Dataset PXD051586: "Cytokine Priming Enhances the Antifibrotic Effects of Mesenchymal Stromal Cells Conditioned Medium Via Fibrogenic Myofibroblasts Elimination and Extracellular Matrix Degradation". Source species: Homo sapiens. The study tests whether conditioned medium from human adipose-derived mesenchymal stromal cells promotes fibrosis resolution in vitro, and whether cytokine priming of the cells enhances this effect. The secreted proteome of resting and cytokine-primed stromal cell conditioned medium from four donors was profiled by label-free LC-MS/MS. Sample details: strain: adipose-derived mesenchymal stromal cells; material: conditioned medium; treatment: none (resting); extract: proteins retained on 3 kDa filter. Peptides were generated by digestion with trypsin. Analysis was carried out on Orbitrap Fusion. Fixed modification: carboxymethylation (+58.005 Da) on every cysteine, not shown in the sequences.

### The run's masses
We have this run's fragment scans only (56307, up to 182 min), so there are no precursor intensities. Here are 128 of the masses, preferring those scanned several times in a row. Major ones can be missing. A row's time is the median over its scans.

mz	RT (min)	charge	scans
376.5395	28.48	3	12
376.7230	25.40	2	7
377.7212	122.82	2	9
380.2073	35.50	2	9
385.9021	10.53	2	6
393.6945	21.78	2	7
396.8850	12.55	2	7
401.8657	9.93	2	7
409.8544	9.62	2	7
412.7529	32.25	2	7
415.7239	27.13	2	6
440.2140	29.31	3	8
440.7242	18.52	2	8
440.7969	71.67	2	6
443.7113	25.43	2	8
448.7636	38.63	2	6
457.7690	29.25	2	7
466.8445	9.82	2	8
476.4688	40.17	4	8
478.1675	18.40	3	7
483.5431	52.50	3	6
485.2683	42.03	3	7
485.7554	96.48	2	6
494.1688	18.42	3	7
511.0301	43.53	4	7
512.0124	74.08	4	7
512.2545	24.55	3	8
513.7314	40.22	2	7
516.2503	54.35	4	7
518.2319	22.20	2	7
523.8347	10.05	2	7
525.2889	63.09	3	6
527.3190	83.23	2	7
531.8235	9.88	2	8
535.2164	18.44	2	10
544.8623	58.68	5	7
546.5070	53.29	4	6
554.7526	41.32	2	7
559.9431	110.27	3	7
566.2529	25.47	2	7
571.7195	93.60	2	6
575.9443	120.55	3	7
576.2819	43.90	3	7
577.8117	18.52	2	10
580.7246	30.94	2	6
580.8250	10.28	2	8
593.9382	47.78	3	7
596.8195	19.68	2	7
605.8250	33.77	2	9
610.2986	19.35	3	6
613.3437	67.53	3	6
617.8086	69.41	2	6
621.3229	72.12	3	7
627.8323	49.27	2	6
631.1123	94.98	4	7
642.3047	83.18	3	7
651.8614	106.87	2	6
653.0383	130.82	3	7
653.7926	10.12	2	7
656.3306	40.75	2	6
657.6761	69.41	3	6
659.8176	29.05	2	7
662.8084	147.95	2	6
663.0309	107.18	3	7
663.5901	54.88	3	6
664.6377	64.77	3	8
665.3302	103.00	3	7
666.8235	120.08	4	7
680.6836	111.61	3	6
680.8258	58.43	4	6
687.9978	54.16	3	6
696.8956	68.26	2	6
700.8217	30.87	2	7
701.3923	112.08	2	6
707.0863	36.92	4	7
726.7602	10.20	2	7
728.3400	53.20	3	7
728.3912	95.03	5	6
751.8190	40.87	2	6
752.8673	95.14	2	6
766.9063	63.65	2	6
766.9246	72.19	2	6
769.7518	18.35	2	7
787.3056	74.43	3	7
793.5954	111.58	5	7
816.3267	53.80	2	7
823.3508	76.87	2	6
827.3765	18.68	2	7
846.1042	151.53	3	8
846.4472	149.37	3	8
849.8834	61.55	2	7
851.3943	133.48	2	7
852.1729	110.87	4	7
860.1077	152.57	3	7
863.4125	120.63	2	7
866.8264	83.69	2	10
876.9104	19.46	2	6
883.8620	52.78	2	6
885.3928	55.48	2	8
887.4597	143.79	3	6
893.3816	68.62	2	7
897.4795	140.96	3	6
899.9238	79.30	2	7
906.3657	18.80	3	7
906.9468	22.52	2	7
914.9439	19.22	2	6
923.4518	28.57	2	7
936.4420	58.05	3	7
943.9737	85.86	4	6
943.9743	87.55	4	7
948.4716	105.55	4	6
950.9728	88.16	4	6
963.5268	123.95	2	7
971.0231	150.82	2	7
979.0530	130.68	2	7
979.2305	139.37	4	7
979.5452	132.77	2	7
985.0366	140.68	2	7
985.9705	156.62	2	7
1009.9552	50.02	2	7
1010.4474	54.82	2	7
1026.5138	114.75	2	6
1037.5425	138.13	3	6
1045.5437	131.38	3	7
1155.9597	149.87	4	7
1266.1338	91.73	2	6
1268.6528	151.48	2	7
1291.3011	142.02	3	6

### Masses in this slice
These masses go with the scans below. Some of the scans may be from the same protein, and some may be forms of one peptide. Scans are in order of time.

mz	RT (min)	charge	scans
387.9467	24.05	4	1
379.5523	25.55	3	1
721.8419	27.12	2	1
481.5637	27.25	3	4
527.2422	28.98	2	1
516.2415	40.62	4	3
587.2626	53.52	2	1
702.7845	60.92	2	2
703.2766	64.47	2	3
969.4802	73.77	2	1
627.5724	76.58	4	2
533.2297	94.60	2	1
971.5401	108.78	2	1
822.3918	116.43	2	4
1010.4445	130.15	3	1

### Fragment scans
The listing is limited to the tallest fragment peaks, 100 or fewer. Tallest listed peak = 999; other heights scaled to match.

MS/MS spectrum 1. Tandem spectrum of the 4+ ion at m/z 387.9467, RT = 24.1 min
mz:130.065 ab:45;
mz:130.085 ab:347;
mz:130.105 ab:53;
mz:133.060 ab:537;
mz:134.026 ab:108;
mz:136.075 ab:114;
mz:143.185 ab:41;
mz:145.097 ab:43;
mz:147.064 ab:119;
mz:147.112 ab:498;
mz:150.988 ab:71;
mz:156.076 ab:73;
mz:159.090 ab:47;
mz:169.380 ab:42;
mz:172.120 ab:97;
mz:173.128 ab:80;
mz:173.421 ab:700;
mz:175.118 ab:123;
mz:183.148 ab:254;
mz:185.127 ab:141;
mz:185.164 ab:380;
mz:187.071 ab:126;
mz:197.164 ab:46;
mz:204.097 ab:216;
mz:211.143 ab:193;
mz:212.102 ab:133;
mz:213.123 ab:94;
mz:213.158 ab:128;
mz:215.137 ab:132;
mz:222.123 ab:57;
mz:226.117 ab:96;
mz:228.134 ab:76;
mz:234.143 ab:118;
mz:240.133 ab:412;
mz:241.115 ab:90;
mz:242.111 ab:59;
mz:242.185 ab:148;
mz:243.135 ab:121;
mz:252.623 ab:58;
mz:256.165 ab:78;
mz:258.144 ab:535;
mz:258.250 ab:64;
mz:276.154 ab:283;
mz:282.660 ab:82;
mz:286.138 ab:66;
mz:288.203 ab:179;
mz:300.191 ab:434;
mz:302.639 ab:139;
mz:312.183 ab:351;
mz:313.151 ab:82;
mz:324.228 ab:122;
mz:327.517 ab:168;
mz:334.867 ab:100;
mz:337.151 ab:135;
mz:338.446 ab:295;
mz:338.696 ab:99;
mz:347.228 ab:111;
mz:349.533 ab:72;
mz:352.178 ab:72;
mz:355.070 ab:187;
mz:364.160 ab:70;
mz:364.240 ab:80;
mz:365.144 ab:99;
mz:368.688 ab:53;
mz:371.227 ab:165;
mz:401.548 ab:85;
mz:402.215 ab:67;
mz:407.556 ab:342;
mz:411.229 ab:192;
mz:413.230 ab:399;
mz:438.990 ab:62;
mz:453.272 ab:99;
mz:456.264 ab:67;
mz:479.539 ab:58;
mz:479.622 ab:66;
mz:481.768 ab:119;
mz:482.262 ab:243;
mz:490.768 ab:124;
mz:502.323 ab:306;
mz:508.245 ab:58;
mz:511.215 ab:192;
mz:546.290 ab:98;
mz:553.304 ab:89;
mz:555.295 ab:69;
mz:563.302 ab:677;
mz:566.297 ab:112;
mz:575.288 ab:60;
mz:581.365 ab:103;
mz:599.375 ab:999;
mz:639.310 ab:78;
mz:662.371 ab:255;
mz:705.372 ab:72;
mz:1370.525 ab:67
Putative peptide: LKECCEKPLLEK
Confidence: near certain
Source protein: Albumin (ALB, P02768)
Fragment assignments: y1-NH3+ = 130.085, y1+ = 147.112, b2+ = 242.185, y2-H2O+ = 258.144, y2+ = 276.154, y5++ = 300.191, int(PLL) = 324.228, y6++ = 364.240, b3+ = 371.227, int(PLLE) = 453.272, y4+ = 502.323, y5-H2O+ = 581.365, y5+ = 599.375

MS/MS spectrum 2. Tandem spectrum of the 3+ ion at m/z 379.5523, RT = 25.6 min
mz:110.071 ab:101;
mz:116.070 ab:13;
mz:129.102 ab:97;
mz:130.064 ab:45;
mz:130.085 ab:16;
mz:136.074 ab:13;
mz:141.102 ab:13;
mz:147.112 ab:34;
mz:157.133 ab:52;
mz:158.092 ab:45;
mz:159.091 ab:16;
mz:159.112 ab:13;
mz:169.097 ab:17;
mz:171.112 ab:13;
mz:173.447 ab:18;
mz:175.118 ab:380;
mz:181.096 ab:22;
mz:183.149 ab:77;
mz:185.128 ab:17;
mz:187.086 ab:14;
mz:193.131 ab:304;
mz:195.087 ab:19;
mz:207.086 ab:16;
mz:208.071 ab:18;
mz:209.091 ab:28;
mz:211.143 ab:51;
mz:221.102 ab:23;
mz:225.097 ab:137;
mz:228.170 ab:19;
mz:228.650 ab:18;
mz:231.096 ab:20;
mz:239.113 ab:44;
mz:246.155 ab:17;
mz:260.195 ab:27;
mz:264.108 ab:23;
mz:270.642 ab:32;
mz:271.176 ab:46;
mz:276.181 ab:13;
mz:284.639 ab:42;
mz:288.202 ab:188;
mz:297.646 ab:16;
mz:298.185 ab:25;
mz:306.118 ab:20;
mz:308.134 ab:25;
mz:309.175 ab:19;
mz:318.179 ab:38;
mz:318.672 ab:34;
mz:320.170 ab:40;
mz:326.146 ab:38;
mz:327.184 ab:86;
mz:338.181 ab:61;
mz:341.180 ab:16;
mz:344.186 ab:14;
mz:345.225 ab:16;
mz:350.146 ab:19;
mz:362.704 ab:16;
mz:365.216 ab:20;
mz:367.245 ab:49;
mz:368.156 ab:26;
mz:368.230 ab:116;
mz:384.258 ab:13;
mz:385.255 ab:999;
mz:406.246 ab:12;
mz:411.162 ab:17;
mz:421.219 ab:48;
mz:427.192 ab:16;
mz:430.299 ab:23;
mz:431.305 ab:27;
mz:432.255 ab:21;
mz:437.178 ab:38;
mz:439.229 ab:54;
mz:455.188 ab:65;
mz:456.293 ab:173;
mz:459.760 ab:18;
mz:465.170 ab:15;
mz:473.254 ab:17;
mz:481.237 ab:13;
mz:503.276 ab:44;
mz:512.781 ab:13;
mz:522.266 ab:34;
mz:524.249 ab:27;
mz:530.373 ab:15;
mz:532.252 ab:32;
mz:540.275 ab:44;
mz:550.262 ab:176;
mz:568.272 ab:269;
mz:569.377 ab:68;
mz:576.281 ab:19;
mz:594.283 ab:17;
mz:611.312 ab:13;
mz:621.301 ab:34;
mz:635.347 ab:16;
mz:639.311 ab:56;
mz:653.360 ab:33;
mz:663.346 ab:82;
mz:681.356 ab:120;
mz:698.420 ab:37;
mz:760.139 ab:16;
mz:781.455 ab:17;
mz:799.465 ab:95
Putative peptide: LSHTELAPLR
Confidence: near certain
Source protein: SPARC (SPARC, P09486)
Fragment assignments: Imm-H = 110.071, int(AP-CO) = 141.102, int(LA-CO) = 157.133, y1-NH3+ = 158.092, int(AP) = 169.097, y1+ = 175.118, int(PL-CO) = 183.149, int(LA) = 185.128, y3++ = 193.131, int(SH-H2O) = 207.086, int(PL) = 211.143, int(HT-H2O) = 221.102, int(SH) = 225.097, y4++ = 228.650, int(TE) = 231.096, int(HT) = 239.113, y2-NH3+ = 271.176, b5++ = 284.639, y2+ = 288.202, int(SHT-H2O) = 308.134, b3-H2O+ = 320.170, int(SHT) = 326.146, b3+ = 338.181, b6++ = 341.180, int(HTE-H2O) = 350.146, y3-H2O+ = 367.245, int(HTE) = 368.156, y3-NH3+ = 368.230, y3+ = 385.255, b4-H2O+ = 421.219, b4+ = 439.229, int(SHTE) = 455.188, y4+ = 456.293, y8-H2O++ = 459.760, int(HTEL) = 481.237, y9-H2O++ = 503.276, a5+ = 540.275, b5-H2O+ = 550.262, b5+ = 568.272, y5+ = 569.377, a6+ = 653.360, b6-H2O+ = 663.346, b6+ = 681.356, y6+ = 698.420, y7-H2O+ = 781.455, y7+ = 799.465

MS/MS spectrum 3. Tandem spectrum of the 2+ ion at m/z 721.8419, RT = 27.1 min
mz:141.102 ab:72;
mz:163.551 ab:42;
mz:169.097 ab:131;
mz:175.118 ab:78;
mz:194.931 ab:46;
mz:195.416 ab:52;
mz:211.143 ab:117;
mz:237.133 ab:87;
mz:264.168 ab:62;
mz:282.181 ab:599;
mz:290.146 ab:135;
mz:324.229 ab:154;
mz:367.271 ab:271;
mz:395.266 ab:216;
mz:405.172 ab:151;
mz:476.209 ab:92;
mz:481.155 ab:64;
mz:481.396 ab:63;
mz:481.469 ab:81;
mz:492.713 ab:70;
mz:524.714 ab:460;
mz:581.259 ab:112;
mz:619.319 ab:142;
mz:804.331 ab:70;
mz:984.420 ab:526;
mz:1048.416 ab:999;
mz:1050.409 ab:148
Putative peptide: APLIPM[Oxidation]EHCTTR
Confidence: very likely
Source protein: SPARC (SPARC, P09486)
Fragment assignments: a2+ = 141.102, b2+ = 169.097, y1+ = 175.118, int(PL) = 211.143, b3-H2O+ = 264.168, b3+ = 282.181, int(PLI) = 324.229, a4+ = 367.271, b4+ = 395.266, y8-CH4SO++ = 492.713, y8++ = 524.714, y9++ = 581.259, y6+ = 804.331, y8-CH4SO+ = 984.420, y8+ = 1048.416

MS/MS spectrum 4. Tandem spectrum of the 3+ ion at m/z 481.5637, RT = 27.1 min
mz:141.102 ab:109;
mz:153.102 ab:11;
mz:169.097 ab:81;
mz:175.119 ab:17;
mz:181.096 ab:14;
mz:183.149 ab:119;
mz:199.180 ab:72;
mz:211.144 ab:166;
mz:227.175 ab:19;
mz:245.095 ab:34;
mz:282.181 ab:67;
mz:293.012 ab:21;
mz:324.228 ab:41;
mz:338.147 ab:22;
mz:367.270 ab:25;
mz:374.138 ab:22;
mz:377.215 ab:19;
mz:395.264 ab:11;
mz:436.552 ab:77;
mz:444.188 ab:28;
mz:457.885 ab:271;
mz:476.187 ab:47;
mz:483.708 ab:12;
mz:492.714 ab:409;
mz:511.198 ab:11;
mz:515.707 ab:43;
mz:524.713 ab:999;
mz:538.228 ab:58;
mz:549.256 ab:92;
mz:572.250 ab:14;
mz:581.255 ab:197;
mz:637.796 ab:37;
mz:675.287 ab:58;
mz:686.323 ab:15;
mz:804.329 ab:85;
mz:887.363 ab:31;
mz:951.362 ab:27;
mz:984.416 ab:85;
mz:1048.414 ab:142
The same neutral mass as scan 3, in a different charge state and at about the same time. Shared peaks include scan 3's b2+, b3+, b4+, y1+, y6+, y8+, y8++ and y9++.
Putative peptide: APLIPM[Oxidation]EHCTTR
Confidence: near certain
Source protein: SPARC (SPARC, P09486)
Fragment assignments: a2+ = 141.102, b2+ = 169.097, y1+ = 175.119, int(PL-CO) = 183.149, int(LI-CO) = 199.180, int(PL) = 211.144, int(LI) = 227.175, int(PM[Oxidation]) = 245.095, b3+ = 282.181, int(PLI) = 324.228, y5++ = 338.147, a4+ = 367.270, int(PM[Oxidation]E) = 374.138, y3+ = 377.215, b4+ = 395.264, y7-CH4SO++ = 444.188, y11+++ = 457.885, y7++ = 476.187, y8-CH4SO++ = 492.714, int(PM[Oxidation]EH) = 511.198, y8-H2O++ = 515.707, y8++ = 524.713, y4+ = 538.228, y9-CH4SO++ = 549.256, y9-H2O++ = 572.250, y9++ = 581.255, y10++ = 637.796, y5+ = 675.287, y11++ = 686.323, y6+ = 804.329, y7-CH4SO+ = 887.363, y7+ = 951.362, y8-CH4SO+ = 984.416, y8+ = 1048.414

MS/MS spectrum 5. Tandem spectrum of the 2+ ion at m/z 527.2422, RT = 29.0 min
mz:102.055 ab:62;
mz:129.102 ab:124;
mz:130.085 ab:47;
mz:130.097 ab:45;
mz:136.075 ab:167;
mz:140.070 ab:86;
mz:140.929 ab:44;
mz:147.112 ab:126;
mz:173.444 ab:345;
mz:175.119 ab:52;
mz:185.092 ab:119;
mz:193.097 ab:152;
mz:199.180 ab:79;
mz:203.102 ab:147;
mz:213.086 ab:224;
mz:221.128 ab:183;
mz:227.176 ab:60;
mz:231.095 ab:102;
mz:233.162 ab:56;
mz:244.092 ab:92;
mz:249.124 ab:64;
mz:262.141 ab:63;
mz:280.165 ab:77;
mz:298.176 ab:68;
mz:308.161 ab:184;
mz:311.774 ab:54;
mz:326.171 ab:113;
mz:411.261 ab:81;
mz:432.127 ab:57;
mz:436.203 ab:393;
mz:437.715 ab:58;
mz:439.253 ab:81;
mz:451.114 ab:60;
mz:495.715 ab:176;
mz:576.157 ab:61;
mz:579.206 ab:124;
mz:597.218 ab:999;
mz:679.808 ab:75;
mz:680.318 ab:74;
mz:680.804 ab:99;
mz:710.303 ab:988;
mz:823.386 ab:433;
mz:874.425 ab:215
Putative peptide: ETILCSSDK
Confidence: near certain
Source protein: Calsyntenin-1 (CLSTN1, O94985)
Fragment assignments: a1+ = 102.055, y1-H2O+ = 129.102, y1-NH3+ = 130.085, y1+ = 147.112, int(IL-CO) = 199.180, a2+ = 203.102, b2-H2O+ = 213.086, int(IL) = 227.176, b2+ = 231.095, y2+ = 262.141, b3-H2O+ = 326.171, y4+ = 436.203, b4-H2O+ = 439.253, int(CSSD) = 451.114, y5-H2O+ = 579.206, y5+ = 597.218, y6+ = 710.303, y7+ = 823.386

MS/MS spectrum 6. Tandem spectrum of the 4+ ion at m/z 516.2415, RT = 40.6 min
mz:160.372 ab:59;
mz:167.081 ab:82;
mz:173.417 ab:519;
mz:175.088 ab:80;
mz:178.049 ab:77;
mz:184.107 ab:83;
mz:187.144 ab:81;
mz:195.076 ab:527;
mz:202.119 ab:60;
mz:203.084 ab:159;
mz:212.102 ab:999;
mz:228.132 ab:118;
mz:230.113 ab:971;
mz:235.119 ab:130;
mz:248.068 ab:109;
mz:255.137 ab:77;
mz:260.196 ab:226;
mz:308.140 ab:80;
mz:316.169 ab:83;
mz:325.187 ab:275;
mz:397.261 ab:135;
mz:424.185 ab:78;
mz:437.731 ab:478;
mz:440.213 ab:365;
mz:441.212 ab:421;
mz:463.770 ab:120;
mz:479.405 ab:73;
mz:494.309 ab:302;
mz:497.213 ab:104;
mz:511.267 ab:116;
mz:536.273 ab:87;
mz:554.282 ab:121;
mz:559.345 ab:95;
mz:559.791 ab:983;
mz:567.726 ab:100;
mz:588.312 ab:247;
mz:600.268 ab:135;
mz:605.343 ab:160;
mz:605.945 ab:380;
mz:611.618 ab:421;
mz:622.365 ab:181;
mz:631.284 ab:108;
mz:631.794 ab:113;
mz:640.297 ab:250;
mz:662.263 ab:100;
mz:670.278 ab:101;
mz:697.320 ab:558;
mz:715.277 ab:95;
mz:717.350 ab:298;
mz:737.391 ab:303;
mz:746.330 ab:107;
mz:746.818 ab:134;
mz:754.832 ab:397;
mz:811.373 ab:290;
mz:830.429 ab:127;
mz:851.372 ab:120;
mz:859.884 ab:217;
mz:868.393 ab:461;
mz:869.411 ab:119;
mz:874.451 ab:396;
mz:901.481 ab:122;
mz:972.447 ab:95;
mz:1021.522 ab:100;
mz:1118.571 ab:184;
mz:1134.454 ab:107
Putative peptide: TQPNLDNCPFHDQPHLK
Confidence: near certain
Source protein: Cystatin-C (CST3, P01034)
Fragment assignments: a2+ = 202.119, b2-H2O+ = 212.102, b2+ = 230.113, int(PH) = 235.119, y2+ = 260.196, int(PNL) = 325.187, b4-NH3+ = 424.185, y7++ = 437.731, int(PNLD) = 440.213, b4+ = 441.212, y4+ = 494.309, int(PFHD) = 497.213, y8++ = 511.267, y9++ = 559.791, y5-NH3+ = 605.343, y15+++ = 611.618, y5+ = 622.365, y10++ = 640.297, y11++ = 697.320, y6+ = 737.391, y12++ = 754.832, y13++ = 811.373, y14-NH3++ = 859.884, y14++ = 868.393, y7+ = 874.451, y16-NH3++ = 972.447, y8+ = 1021.522, y9+ = 1118.571

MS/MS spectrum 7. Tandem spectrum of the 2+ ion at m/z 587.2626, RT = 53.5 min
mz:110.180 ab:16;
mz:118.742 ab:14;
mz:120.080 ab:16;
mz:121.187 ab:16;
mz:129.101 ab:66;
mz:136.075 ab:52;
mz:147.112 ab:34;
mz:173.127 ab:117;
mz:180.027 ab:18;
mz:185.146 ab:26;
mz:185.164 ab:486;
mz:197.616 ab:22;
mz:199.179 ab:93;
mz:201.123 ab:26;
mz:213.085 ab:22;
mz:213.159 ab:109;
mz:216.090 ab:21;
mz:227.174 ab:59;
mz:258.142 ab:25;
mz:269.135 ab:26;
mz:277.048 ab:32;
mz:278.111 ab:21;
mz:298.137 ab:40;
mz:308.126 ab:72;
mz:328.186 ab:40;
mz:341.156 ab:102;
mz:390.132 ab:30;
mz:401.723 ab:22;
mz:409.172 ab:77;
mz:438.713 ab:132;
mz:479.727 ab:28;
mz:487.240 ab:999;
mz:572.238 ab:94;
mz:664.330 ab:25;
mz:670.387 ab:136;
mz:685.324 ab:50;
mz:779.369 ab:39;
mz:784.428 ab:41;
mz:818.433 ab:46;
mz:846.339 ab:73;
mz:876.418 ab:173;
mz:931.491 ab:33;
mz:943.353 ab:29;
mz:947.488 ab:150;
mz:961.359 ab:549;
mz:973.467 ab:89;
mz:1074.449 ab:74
Putative peptide: VIDCLYTCK
Confidence: near certain
Source protein: Calsyntenin-1 (CLSTN1, O94985)
Fragment assignments: y1-H2O+ = 129.101, Imm-Y = 136.075, y1+ = 147.112, a2+ = 185.164, b2+ = 213.159, y4-NH3++ = 278.111, y2+ = 308.126, b3+ = 328.186, int(IDC) = 390.132, y3+ = 409.172, y4+ = 572.238, y5+ = 685.324, y6+ = 846.339, y7-H2O+ = 943.353, y7+ = 961.359, y8+ = 1074.449

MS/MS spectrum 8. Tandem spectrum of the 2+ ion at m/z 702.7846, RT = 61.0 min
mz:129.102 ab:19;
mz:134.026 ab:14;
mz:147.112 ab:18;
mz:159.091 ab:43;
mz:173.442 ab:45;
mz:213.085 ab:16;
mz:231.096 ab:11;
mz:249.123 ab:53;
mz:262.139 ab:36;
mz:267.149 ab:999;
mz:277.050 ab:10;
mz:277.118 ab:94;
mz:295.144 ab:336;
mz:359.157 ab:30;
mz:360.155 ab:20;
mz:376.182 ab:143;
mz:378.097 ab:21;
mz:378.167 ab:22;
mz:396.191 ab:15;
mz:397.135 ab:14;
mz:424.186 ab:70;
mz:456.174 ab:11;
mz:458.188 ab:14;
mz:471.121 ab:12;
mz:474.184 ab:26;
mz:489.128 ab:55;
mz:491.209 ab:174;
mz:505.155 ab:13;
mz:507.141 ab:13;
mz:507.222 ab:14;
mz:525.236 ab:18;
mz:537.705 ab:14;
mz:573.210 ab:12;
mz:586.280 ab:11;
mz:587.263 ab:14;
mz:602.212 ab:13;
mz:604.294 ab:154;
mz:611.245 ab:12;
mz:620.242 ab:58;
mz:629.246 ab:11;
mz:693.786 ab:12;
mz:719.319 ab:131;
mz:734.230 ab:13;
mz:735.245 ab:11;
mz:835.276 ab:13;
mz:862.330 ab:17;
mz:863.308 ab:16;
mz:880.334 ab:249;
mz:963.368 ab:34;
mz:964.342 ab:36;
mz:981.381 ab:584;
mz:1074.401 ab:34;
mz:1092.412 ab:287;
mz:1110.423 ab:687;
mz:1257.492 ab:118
Putative peptide: FFETCDLDNDK
Confidence: near certain
Source protein: SPARC (SPARC, P09486)
Fragment assignments: y1-H2O+ = 129.102, y1+ = 147.112, int(ET-H2O) = 213.085, int(ET) = 231.096, int(FE-CO) = 249.123, y2+ = 262.139, a2+ = 267.149, int(CD) = 277.050, int(FE) = 277.118, b2+ = 295.144, y3-NH3+ = 359.157, int(FET-H2O) = 360.155, y3+ = 376.182, int(TCD) = 378.097, int(FET) = 378.167, a3+ = 396.191, b3+ = 424.186, int(DLDN) = 458.188, y4-NH3+ = 474.184, y4+ = 491.209, int(ETCD) = 507.141, b4-H2O+ = 507.222, b4+ = 525.236, y5-H2O+ = 586.280, y5-NH3+ = 587.263, y5+ = 604.294, y10-H2O++ = 620.242, y10++ = 629.246, y6+ = 719.319, y7-H2O+ = 862.330, y7-NH3+ = 863.308, y7+ = 880.334, y8-H2O+ = 963.368, y8+ = 981.381, y9-H2O+ = 1092.412, y9+ = 1110.423, y10+ = 1257.492

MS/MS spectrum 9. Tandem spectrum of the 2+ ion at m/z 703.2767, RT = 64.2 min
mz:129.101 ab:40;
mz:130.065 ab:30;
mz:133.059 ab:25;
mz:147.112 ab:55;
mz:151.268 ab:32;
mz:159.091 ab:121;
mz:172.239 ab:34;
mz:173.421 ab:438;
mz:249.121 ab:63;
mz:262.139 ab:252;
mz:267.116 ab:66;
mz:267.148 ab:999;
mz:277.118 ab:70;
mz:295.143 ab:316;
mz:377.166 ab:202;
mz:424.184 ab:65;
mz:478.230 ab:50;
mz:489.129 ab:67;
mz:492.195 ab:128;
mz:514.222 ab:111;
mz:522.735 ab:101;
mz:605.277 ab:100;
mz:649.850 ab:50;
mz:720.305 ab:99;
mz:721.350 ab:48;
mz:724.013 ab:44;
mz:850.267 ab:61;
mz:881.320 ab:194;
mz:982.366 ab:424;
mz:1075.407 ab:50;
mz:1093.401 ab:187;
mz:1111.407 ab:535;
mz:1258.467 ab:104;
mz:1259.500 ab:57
Against scan 8, this peptide measures about 0.98 Da heavier. Recurring here: scan 8's b2+, b3+, y1+ and y2+. Moved by the same mass: that scan's y3+ to 377.166, y4+ to 492.195, y5+ to 605.277, y6+ to 720.305, y7+ to 881.320.
Putative peptide: FFETCDLDN[Deamidated]DK
Confidence: near certain
Source protein: SPARC (SPARC, P09486)
Fragment assignments: y1-H2O+ = 129.101, y1+ = 147.112, int(FE-CO) = 249.121, y2+ = 262.139, a2+ = 267.148, int(FE) = 277.118, b2+ = 295.143, y3+ = 377.166, b3+ = 424.184, y4+ = 492.195, y5+ = 605.277, y6+ = 720.305, y7+ = 881.320, y8+ = 982.366, y9-H2O+ = 1093.401, y9+ = 1111.407, y10+ = 1258.467

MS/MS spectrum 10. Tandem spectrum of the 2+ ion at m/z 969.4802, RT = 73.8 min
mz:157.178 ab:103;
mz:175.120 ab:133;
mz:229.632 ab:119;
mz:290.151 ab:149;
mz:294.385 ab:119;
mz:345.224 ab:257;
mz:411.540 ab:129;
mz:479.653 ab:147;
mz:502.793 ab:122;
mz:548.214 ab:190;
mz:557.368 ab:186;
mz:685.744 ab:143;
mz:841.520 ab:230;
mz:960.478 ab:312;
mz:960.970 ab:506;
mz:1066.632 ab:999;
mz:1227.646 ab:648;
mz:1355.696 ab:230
Putative peptide: QGFSYQCPQGQVIVAVR
Confidence: very likely
Source protein: Dermatopontin (DPT, Q07507)
Fragment assignments: y1+ = 175.120, y3+ = 345.224, y5+ = 557.368, y8+ = 841.520, p-H2O++ = 960.478, p-NH3++ = 960.970, y10+ = 1066.632, y11+ = 1227.646, y12+ = 1355.696

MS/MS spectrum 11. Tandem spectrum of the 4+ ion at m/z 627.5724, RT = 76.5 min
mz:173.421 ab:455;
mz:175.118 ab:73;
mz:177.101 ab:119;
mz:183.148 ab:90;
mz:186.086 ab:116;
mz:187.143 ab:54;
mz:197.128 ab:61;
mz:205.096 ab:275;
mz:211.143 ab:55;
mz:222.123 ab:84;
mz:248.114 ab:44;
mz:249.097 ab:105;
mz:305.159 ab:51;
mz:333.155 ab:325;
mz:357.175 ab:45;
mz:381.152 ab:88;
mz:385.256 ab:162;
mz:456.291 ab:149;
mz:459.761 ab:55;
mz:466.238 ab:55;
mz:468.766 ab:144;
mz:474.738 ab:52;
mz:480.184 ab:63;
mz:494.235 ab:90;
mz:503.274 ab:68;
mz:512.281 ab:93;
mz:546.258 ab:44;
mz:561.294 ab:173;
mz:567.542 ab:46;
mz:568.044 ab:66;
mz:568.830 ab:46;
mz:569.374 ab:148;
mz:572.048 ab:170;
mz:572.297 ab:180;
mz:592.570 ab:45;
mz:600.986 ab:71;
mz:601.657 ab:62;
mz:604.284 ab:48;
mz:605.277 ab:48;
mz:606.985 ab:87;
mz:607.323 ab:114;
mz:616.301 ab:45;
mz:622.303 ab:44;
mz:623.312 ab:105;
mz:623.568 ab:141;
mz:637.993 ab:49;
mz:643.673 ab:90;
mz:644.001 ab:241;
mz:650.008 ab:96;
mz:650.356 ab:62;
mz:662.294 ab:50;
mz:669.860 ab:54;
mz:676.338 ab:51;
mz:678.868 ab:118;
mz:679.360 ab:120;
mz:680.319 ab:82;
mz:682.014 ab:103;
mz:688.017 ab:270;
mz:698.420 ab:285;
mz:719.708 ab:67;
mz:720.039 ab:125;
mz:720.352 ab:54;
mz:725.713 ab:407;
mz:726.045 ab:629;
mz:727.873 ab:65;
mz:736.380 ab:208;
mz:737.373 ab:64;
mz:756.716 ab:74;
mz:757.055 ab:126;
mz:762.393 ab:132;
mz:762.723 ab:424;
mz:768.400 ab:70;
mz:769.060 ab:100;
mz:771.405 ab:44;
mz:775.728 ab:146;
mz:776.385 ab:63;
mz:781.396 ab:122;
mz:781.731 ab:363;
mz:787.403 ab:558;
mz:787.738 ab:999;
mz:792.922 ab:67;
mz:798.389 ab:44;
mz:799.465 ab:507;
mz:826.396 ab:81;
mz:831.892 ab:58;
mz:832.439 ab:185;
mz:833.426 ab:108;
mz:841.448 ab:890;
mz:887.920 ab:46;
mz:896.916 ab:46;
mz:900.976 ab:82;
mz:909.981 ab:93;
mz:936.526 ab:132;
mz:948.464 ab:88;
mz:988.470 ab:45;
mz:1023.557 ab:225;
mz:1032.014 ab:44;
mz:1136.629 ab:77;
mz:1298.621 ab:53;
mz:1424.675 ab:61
Relative to scan 2, this peptide measures about 1370.63 Da heavier. Shared peaks include that scan's y1+, y3+, y4+, y5+, y6+ and y7+.
Putative peptide: FGQLDQHPIDGYLSHTELAPLR
Confidence: near certain
Source protein: SPARC (SPARC, P09486)
Fragment assignments: y1+ = 175.118, a2+ = 177.101, int(PI-CO) = 183.148, int(GQ) = 186.086, b2+ = 205.096, int(PI) = 211.143, a3+ = 305.159, b3+ = 333.155, int(QLD) = 357.175, int(DQH) = 381.152, y3+ = 385.256, y4+ = 456.291, y8-H2O++ = 459.761, y8++ = 468.766, int(LDQH) = 494.235, y9-H2O++ = 503.274, y9++ = 512.281, int(PIDGY) = 546.258, y15+++ = 561.294, y10++ = 568.830, y5+ = 569.374, y16+++ = 606.985, y16+++ isotope = 607.323, p-NH3++++ = 623.312, p-NH3++++ isotope = 623.568, y11++ = 650.356, y12-H2O++ = 669.860, y12++ = 678.868, y18+++ = 688.017, y6+ = 698.420, y19+++ = 725.713, y19+++ isotope = 726.045, y13-NH3++ = 727.873, y13++ = 736.380, y20+++ = 768.400, y21+++ = 787.403, y21+++ isotope = 787.738, y14++ = 792.922, y7+ = 799.465, y15-H2O++ = 832.439, y15++ = 841.448, b16-NH3++ = 896.916, y16-H2O++ = 900.976, y16++ = 909.981, y8+ = 936.526, y9+ = 1023.557, y10+ = 1136.629

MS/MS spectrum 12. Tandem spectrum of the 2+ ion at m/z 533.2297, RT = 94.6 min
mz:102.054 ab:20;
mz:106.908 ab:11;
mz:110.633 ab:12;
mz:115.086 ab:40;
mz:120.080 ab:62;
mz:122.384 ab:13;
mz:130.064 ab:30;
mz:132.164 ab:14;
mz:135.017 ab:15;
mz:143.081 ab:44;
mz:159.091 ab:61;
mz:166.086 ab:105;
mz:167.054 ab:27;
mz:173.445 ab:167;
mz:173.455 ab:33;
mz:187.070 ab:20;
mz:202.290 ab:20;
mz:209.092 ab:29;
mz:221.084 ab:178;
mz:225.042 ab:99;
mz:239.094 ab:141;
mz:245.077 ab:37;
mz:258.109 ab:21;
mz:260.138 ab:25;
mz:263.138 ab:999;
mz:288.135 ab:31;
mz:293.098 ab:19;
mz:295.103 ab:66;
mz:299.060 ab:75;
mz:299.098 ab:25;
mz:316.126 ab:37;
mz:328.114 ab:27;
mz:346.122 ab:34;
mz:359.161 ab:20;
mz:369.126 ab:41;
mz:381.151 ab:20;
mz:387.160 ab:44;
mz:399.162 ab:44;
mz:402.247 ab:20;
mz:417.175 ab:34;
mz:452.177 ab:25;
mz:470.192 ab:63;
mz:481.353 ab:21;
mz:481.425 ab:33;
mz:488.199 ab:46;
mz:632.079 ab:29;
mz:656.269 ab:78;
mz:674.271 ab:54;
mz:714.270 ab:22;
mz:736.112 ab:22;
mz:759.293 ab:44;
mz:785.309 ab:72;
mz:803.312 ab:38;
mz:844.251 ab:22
Putative peptide: AADETWEPF
Confidence: near certain
Source protein: Transthyretin (TTR, O46375, Bos taurus), a common contaminant
Fragment assignments: Imm-E = 102.054, a2+ = 115.086, Imm-F = 120.080, b2+ = 143.081, Imm-W = 159.091, y1+ = 166.086, int(AD) = 187.070, int(DE) = 245.077, b3+ = 258.109, int(TW-CO) = 260.138, y2+ = 263.138, int(TW) = 288.135, int(WE) = 316.126, int(DET-H2O) = 328.114, int(DET) = 346.122, int(ETW-H2O) = 399.162, int(ETW) = 417.175, b5-H2O+ = 470.192, b5+ = 488.199, b6-H2O+ = 656.269, b6+ = 674.271, b7-H2O+ = 785.309, b7+ = 803.312

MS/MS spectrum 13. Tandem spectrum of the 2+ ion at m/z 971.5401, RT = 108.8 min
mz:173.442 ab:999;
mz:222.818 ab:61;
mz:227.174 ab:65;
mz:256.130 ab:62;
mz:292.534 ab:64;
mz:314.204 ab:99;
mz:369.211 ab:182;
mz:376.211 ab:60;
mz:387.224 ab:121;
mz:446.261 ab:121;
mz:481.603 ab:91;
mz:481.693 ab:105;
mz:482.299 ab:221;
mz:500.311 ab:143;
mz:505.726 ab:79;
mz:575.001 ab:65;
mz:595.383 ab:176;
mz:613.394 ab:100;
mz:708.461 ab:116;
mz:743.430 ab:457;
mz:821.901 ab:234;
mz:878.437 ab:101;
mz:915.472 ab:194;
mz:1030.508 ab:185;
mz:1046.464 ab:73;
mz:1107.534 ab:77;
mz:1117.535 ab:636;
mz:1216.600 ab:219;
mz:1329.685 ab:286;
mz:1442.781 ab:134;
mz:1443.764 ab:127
Putative peptide: SVSLIILVSDGDPTVGELK
Confidence: near certain
Source protein: Inter-alpha-trypsin inhibitor heavy chain H2 (ITIH2, P19823)
Fragment assignments: int(LI) = 227.174, b3-H2O+ = 256.130, b4-H2O+ = 369.211, b4+ = 387.224, y4+ = 446.261, b5-H2O+ = 482.299, b5+ = 500.311, b6-H2O+ = 595.383, b6+ = 613.394, b7-H2O+ = 708.461, y7+ = 743.430, y9+ = 915.472, y10+ = 1030.508, y11+ = 1117.535, y12+ = 1216.600, y13+ = 1329.685, y14+ = 1442.781

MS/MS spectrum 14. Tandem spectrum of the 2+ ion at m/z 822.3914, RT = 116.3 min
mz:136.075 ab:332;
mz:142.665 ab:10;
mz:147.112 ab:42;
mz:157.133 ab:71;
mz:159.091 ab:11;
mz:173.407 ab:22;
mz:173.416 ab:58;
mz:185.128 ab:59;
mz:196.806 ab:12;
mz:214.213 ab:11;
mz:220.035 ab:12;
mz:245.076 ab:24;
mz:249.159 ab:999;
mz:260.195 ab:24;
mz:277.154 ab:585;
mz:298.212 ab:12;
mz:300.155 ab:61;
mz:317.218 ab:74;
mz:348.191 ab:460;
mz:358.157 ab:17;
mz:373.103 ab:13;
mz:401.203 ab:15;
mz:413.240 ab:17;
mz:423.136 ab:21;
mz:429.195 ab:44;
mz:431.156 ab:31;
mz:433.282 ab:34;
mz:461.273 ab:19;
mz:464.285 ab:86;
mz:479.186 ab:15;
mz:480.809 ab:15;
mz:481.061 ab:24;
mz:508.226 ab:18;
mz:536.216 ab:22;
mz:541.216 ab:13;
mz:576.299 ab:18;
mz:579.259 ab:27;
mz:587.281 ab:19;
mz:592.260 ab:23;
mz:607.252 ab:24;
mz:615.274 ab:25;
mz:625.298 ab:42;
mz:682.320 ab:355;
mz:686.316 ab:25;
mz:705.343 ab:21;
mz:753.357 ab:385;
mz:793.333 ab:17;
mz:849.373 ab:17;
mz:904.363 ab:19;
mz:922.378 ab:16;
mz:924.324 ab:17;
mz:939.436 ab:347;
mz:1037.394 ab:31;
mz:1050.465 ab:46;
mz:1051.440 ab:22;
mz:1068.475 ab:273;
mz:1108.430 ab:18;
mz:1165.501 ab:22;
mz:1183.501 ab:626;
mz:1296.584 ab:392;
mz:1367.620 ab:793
Putative peptide: YIALDEWAGCFGIK
Confidence: near certain
Source protein: SPARC (SPARC, P09486)
Fragment assignments: Imm-Y = 136.075, y1+ = 147.112, int(IA-CO) = 157.133, Imm-W = 159.091, int(IA) = 185.128, int(DE) = 245.076, a2+ = 249.159, y2+ = 260.195, b2+ = 277.154, int(IAL) = 298.212, int(ALD) = 300.155, y3+ = 317.218, b3+ = 348.191, int(LDE) = 358.157, int(IALD) = 413.240, int(ALDE) = 429.195, int(DEW) = 431.156, a4+ = 433.282, b4+ = 461.273, y4+ = 464.285, b5+ = 576.299, y10++ = 592.260, y5+ = 625.298, y6+ = 682.320, b6+ = 705.343, y7+ = 753.357, y8+ = 939.436, y9-H2O+ = 1050.465, y9-NH3+ = 1051.440, y9+ = 1068.475, y10-H2O+ = 1165.501, y10+ = 1183.501, y11+ = 1296.584, y12+ = 1367.620

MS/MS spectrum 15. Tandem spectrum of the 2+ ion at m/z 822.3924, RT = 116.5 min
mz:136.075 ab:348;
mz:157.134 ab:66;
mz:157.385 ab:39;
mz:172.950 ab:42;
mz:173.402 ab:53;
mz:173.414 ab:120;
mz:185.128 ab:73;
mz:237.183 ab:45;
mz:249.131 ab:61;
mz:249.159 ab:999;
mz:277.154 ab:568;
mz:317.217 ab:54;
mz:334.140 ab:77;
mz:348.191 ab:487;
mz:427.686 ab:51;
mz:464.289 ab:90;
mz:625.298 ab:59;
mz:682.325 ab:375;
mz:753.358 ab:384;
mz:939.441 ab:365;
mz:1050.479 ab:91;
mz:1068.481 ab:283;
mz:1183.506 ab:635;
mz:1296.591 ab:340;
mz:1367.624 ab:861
Same precursor as scan 14 and at about the same time. Recurring here: that scan's y5+, y6+, y7+, y8+, y9+, y10+, y11+ and y12+.
Putative peptide: YIALDEWAGCFGIK
Confidence: near certain
Source protein: SPARC (SPARC, P09486)
Fragment assignments: Imm-Y = 136.075, int(IA-CO) = 157.134, int(IA) = 185.128, a2+ = 249.159, b2+ = 277.154, y3+ = 317.217, b3+ = 348.191, y4+ = 464.289, y5+ = 625.298, y6+ = 682.325, y7+ = 753.358, y8+ = 939.441, y9+ = 1068.481, y10+ = 1183.506, y11+ = 1296.591, y12+ = 1367.624

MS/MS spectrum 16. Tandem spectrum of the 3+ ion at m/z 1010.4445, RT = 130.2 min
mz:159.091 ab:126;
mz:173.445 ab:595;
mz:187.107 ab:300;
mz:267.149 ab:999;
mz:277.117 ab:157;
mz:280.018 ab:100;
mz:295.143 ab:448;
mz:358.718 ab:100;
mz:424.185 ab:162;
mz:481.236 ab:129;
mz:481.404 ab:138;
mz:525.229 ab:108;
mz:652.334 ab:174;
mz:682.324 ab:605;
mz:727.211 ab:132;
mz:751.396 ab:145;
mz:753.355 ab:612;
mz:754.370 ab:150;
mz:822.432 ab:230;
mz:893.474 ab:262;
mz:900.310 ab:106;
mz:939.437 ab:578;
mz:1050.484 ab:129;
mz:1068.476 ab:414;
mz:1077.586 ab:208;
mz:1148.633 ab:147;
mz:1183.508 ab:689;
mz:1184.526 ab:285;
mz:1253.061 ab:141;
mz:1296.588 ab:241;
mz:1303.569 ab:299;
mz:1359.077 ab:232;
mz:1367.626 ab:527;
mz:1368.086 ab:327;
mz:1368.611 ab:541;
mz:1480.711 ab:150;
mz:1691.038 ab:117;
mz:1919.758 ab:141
Relative to scan 15, this peptide measures about 1385.54 Da heavier. The peaks in common include scan 15's y6+, y7+, y8+, y9+, y10+, y11+ and y12+.
Putative peptide: FFETCDLDNDKYIALDEWAGCFGIK
Confidence: very likely
Source protein: SPARC (SPARC, P09486)
Fragment assignments: Imm-W = 159.091, a2+ = 267.149, int(FE) = 277.117, b2+ = 295.143, b3+ = 424.185, b4+ = 525.229, y6+ = 682.324, y7+ = 753.355, y8+ = 939.437, y9+ = 1068.476, y10+ = 1183.508, y21++ = 1253.061, y11+ = 1296.588, y22++ = 1303.569, y23-H2O++ = 1359.077, y12+ = 1367.626, y23++ = 1368.086, y13+ = 1480.711

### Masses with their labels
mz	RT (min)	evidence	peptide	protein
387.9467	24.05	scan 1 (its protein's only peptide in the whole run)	LKECCEKPLLEK	ALB (rests on one peptide)
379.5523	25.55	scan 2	LSHTELAPLR	SPARC
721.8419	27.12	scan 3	APLIPM[Oxidation]EHCTTR	SPARC
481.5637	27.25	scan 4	APLIPM[Oxidation]EHCTTR	SPARC
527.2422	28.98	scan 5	ETILCSSDK	CLSTN1
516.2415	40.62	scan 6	TQPNLDNCPFHDQPHLK	CST3
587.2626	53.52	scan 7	VIDCLYTCK	CLSTN1
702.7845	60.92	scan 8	FFETCDLDNDK	SPARC
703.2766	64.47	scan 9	FFETCDLDN[Deamidated]DK	SPARC
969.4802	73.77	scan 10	QGFSYQCPQGQVIVAVR	DPT
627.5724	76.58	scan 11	FGQLDQHPIDGYLSHTELAPLR	SPARC
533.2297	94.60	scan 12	AADETWEPF	TTR of Bos taurus, a contaminant
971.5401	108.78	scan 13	SVSLIILVSDGDPTVGELK	ITIH2
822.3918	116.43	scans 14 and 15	YIALDEWAGCFGIK	SPARC
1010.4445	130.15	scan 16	FFETCDLDNDKYIALDEWAGCFGIK	SPARC

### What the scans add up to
- Scans 2, 3, 4, 8, 9, 11, 14, 15 and 16: 6 peptides of SPARC (SPARC, P09486). These scans cover residues 235-293 of its 303 residues.
- Scans 5 and 7: 2 peptides of Calsyntenin-1 (CLSTN1, O94985). These scans cover residues 402-410 and 554-562 of its 981 residues.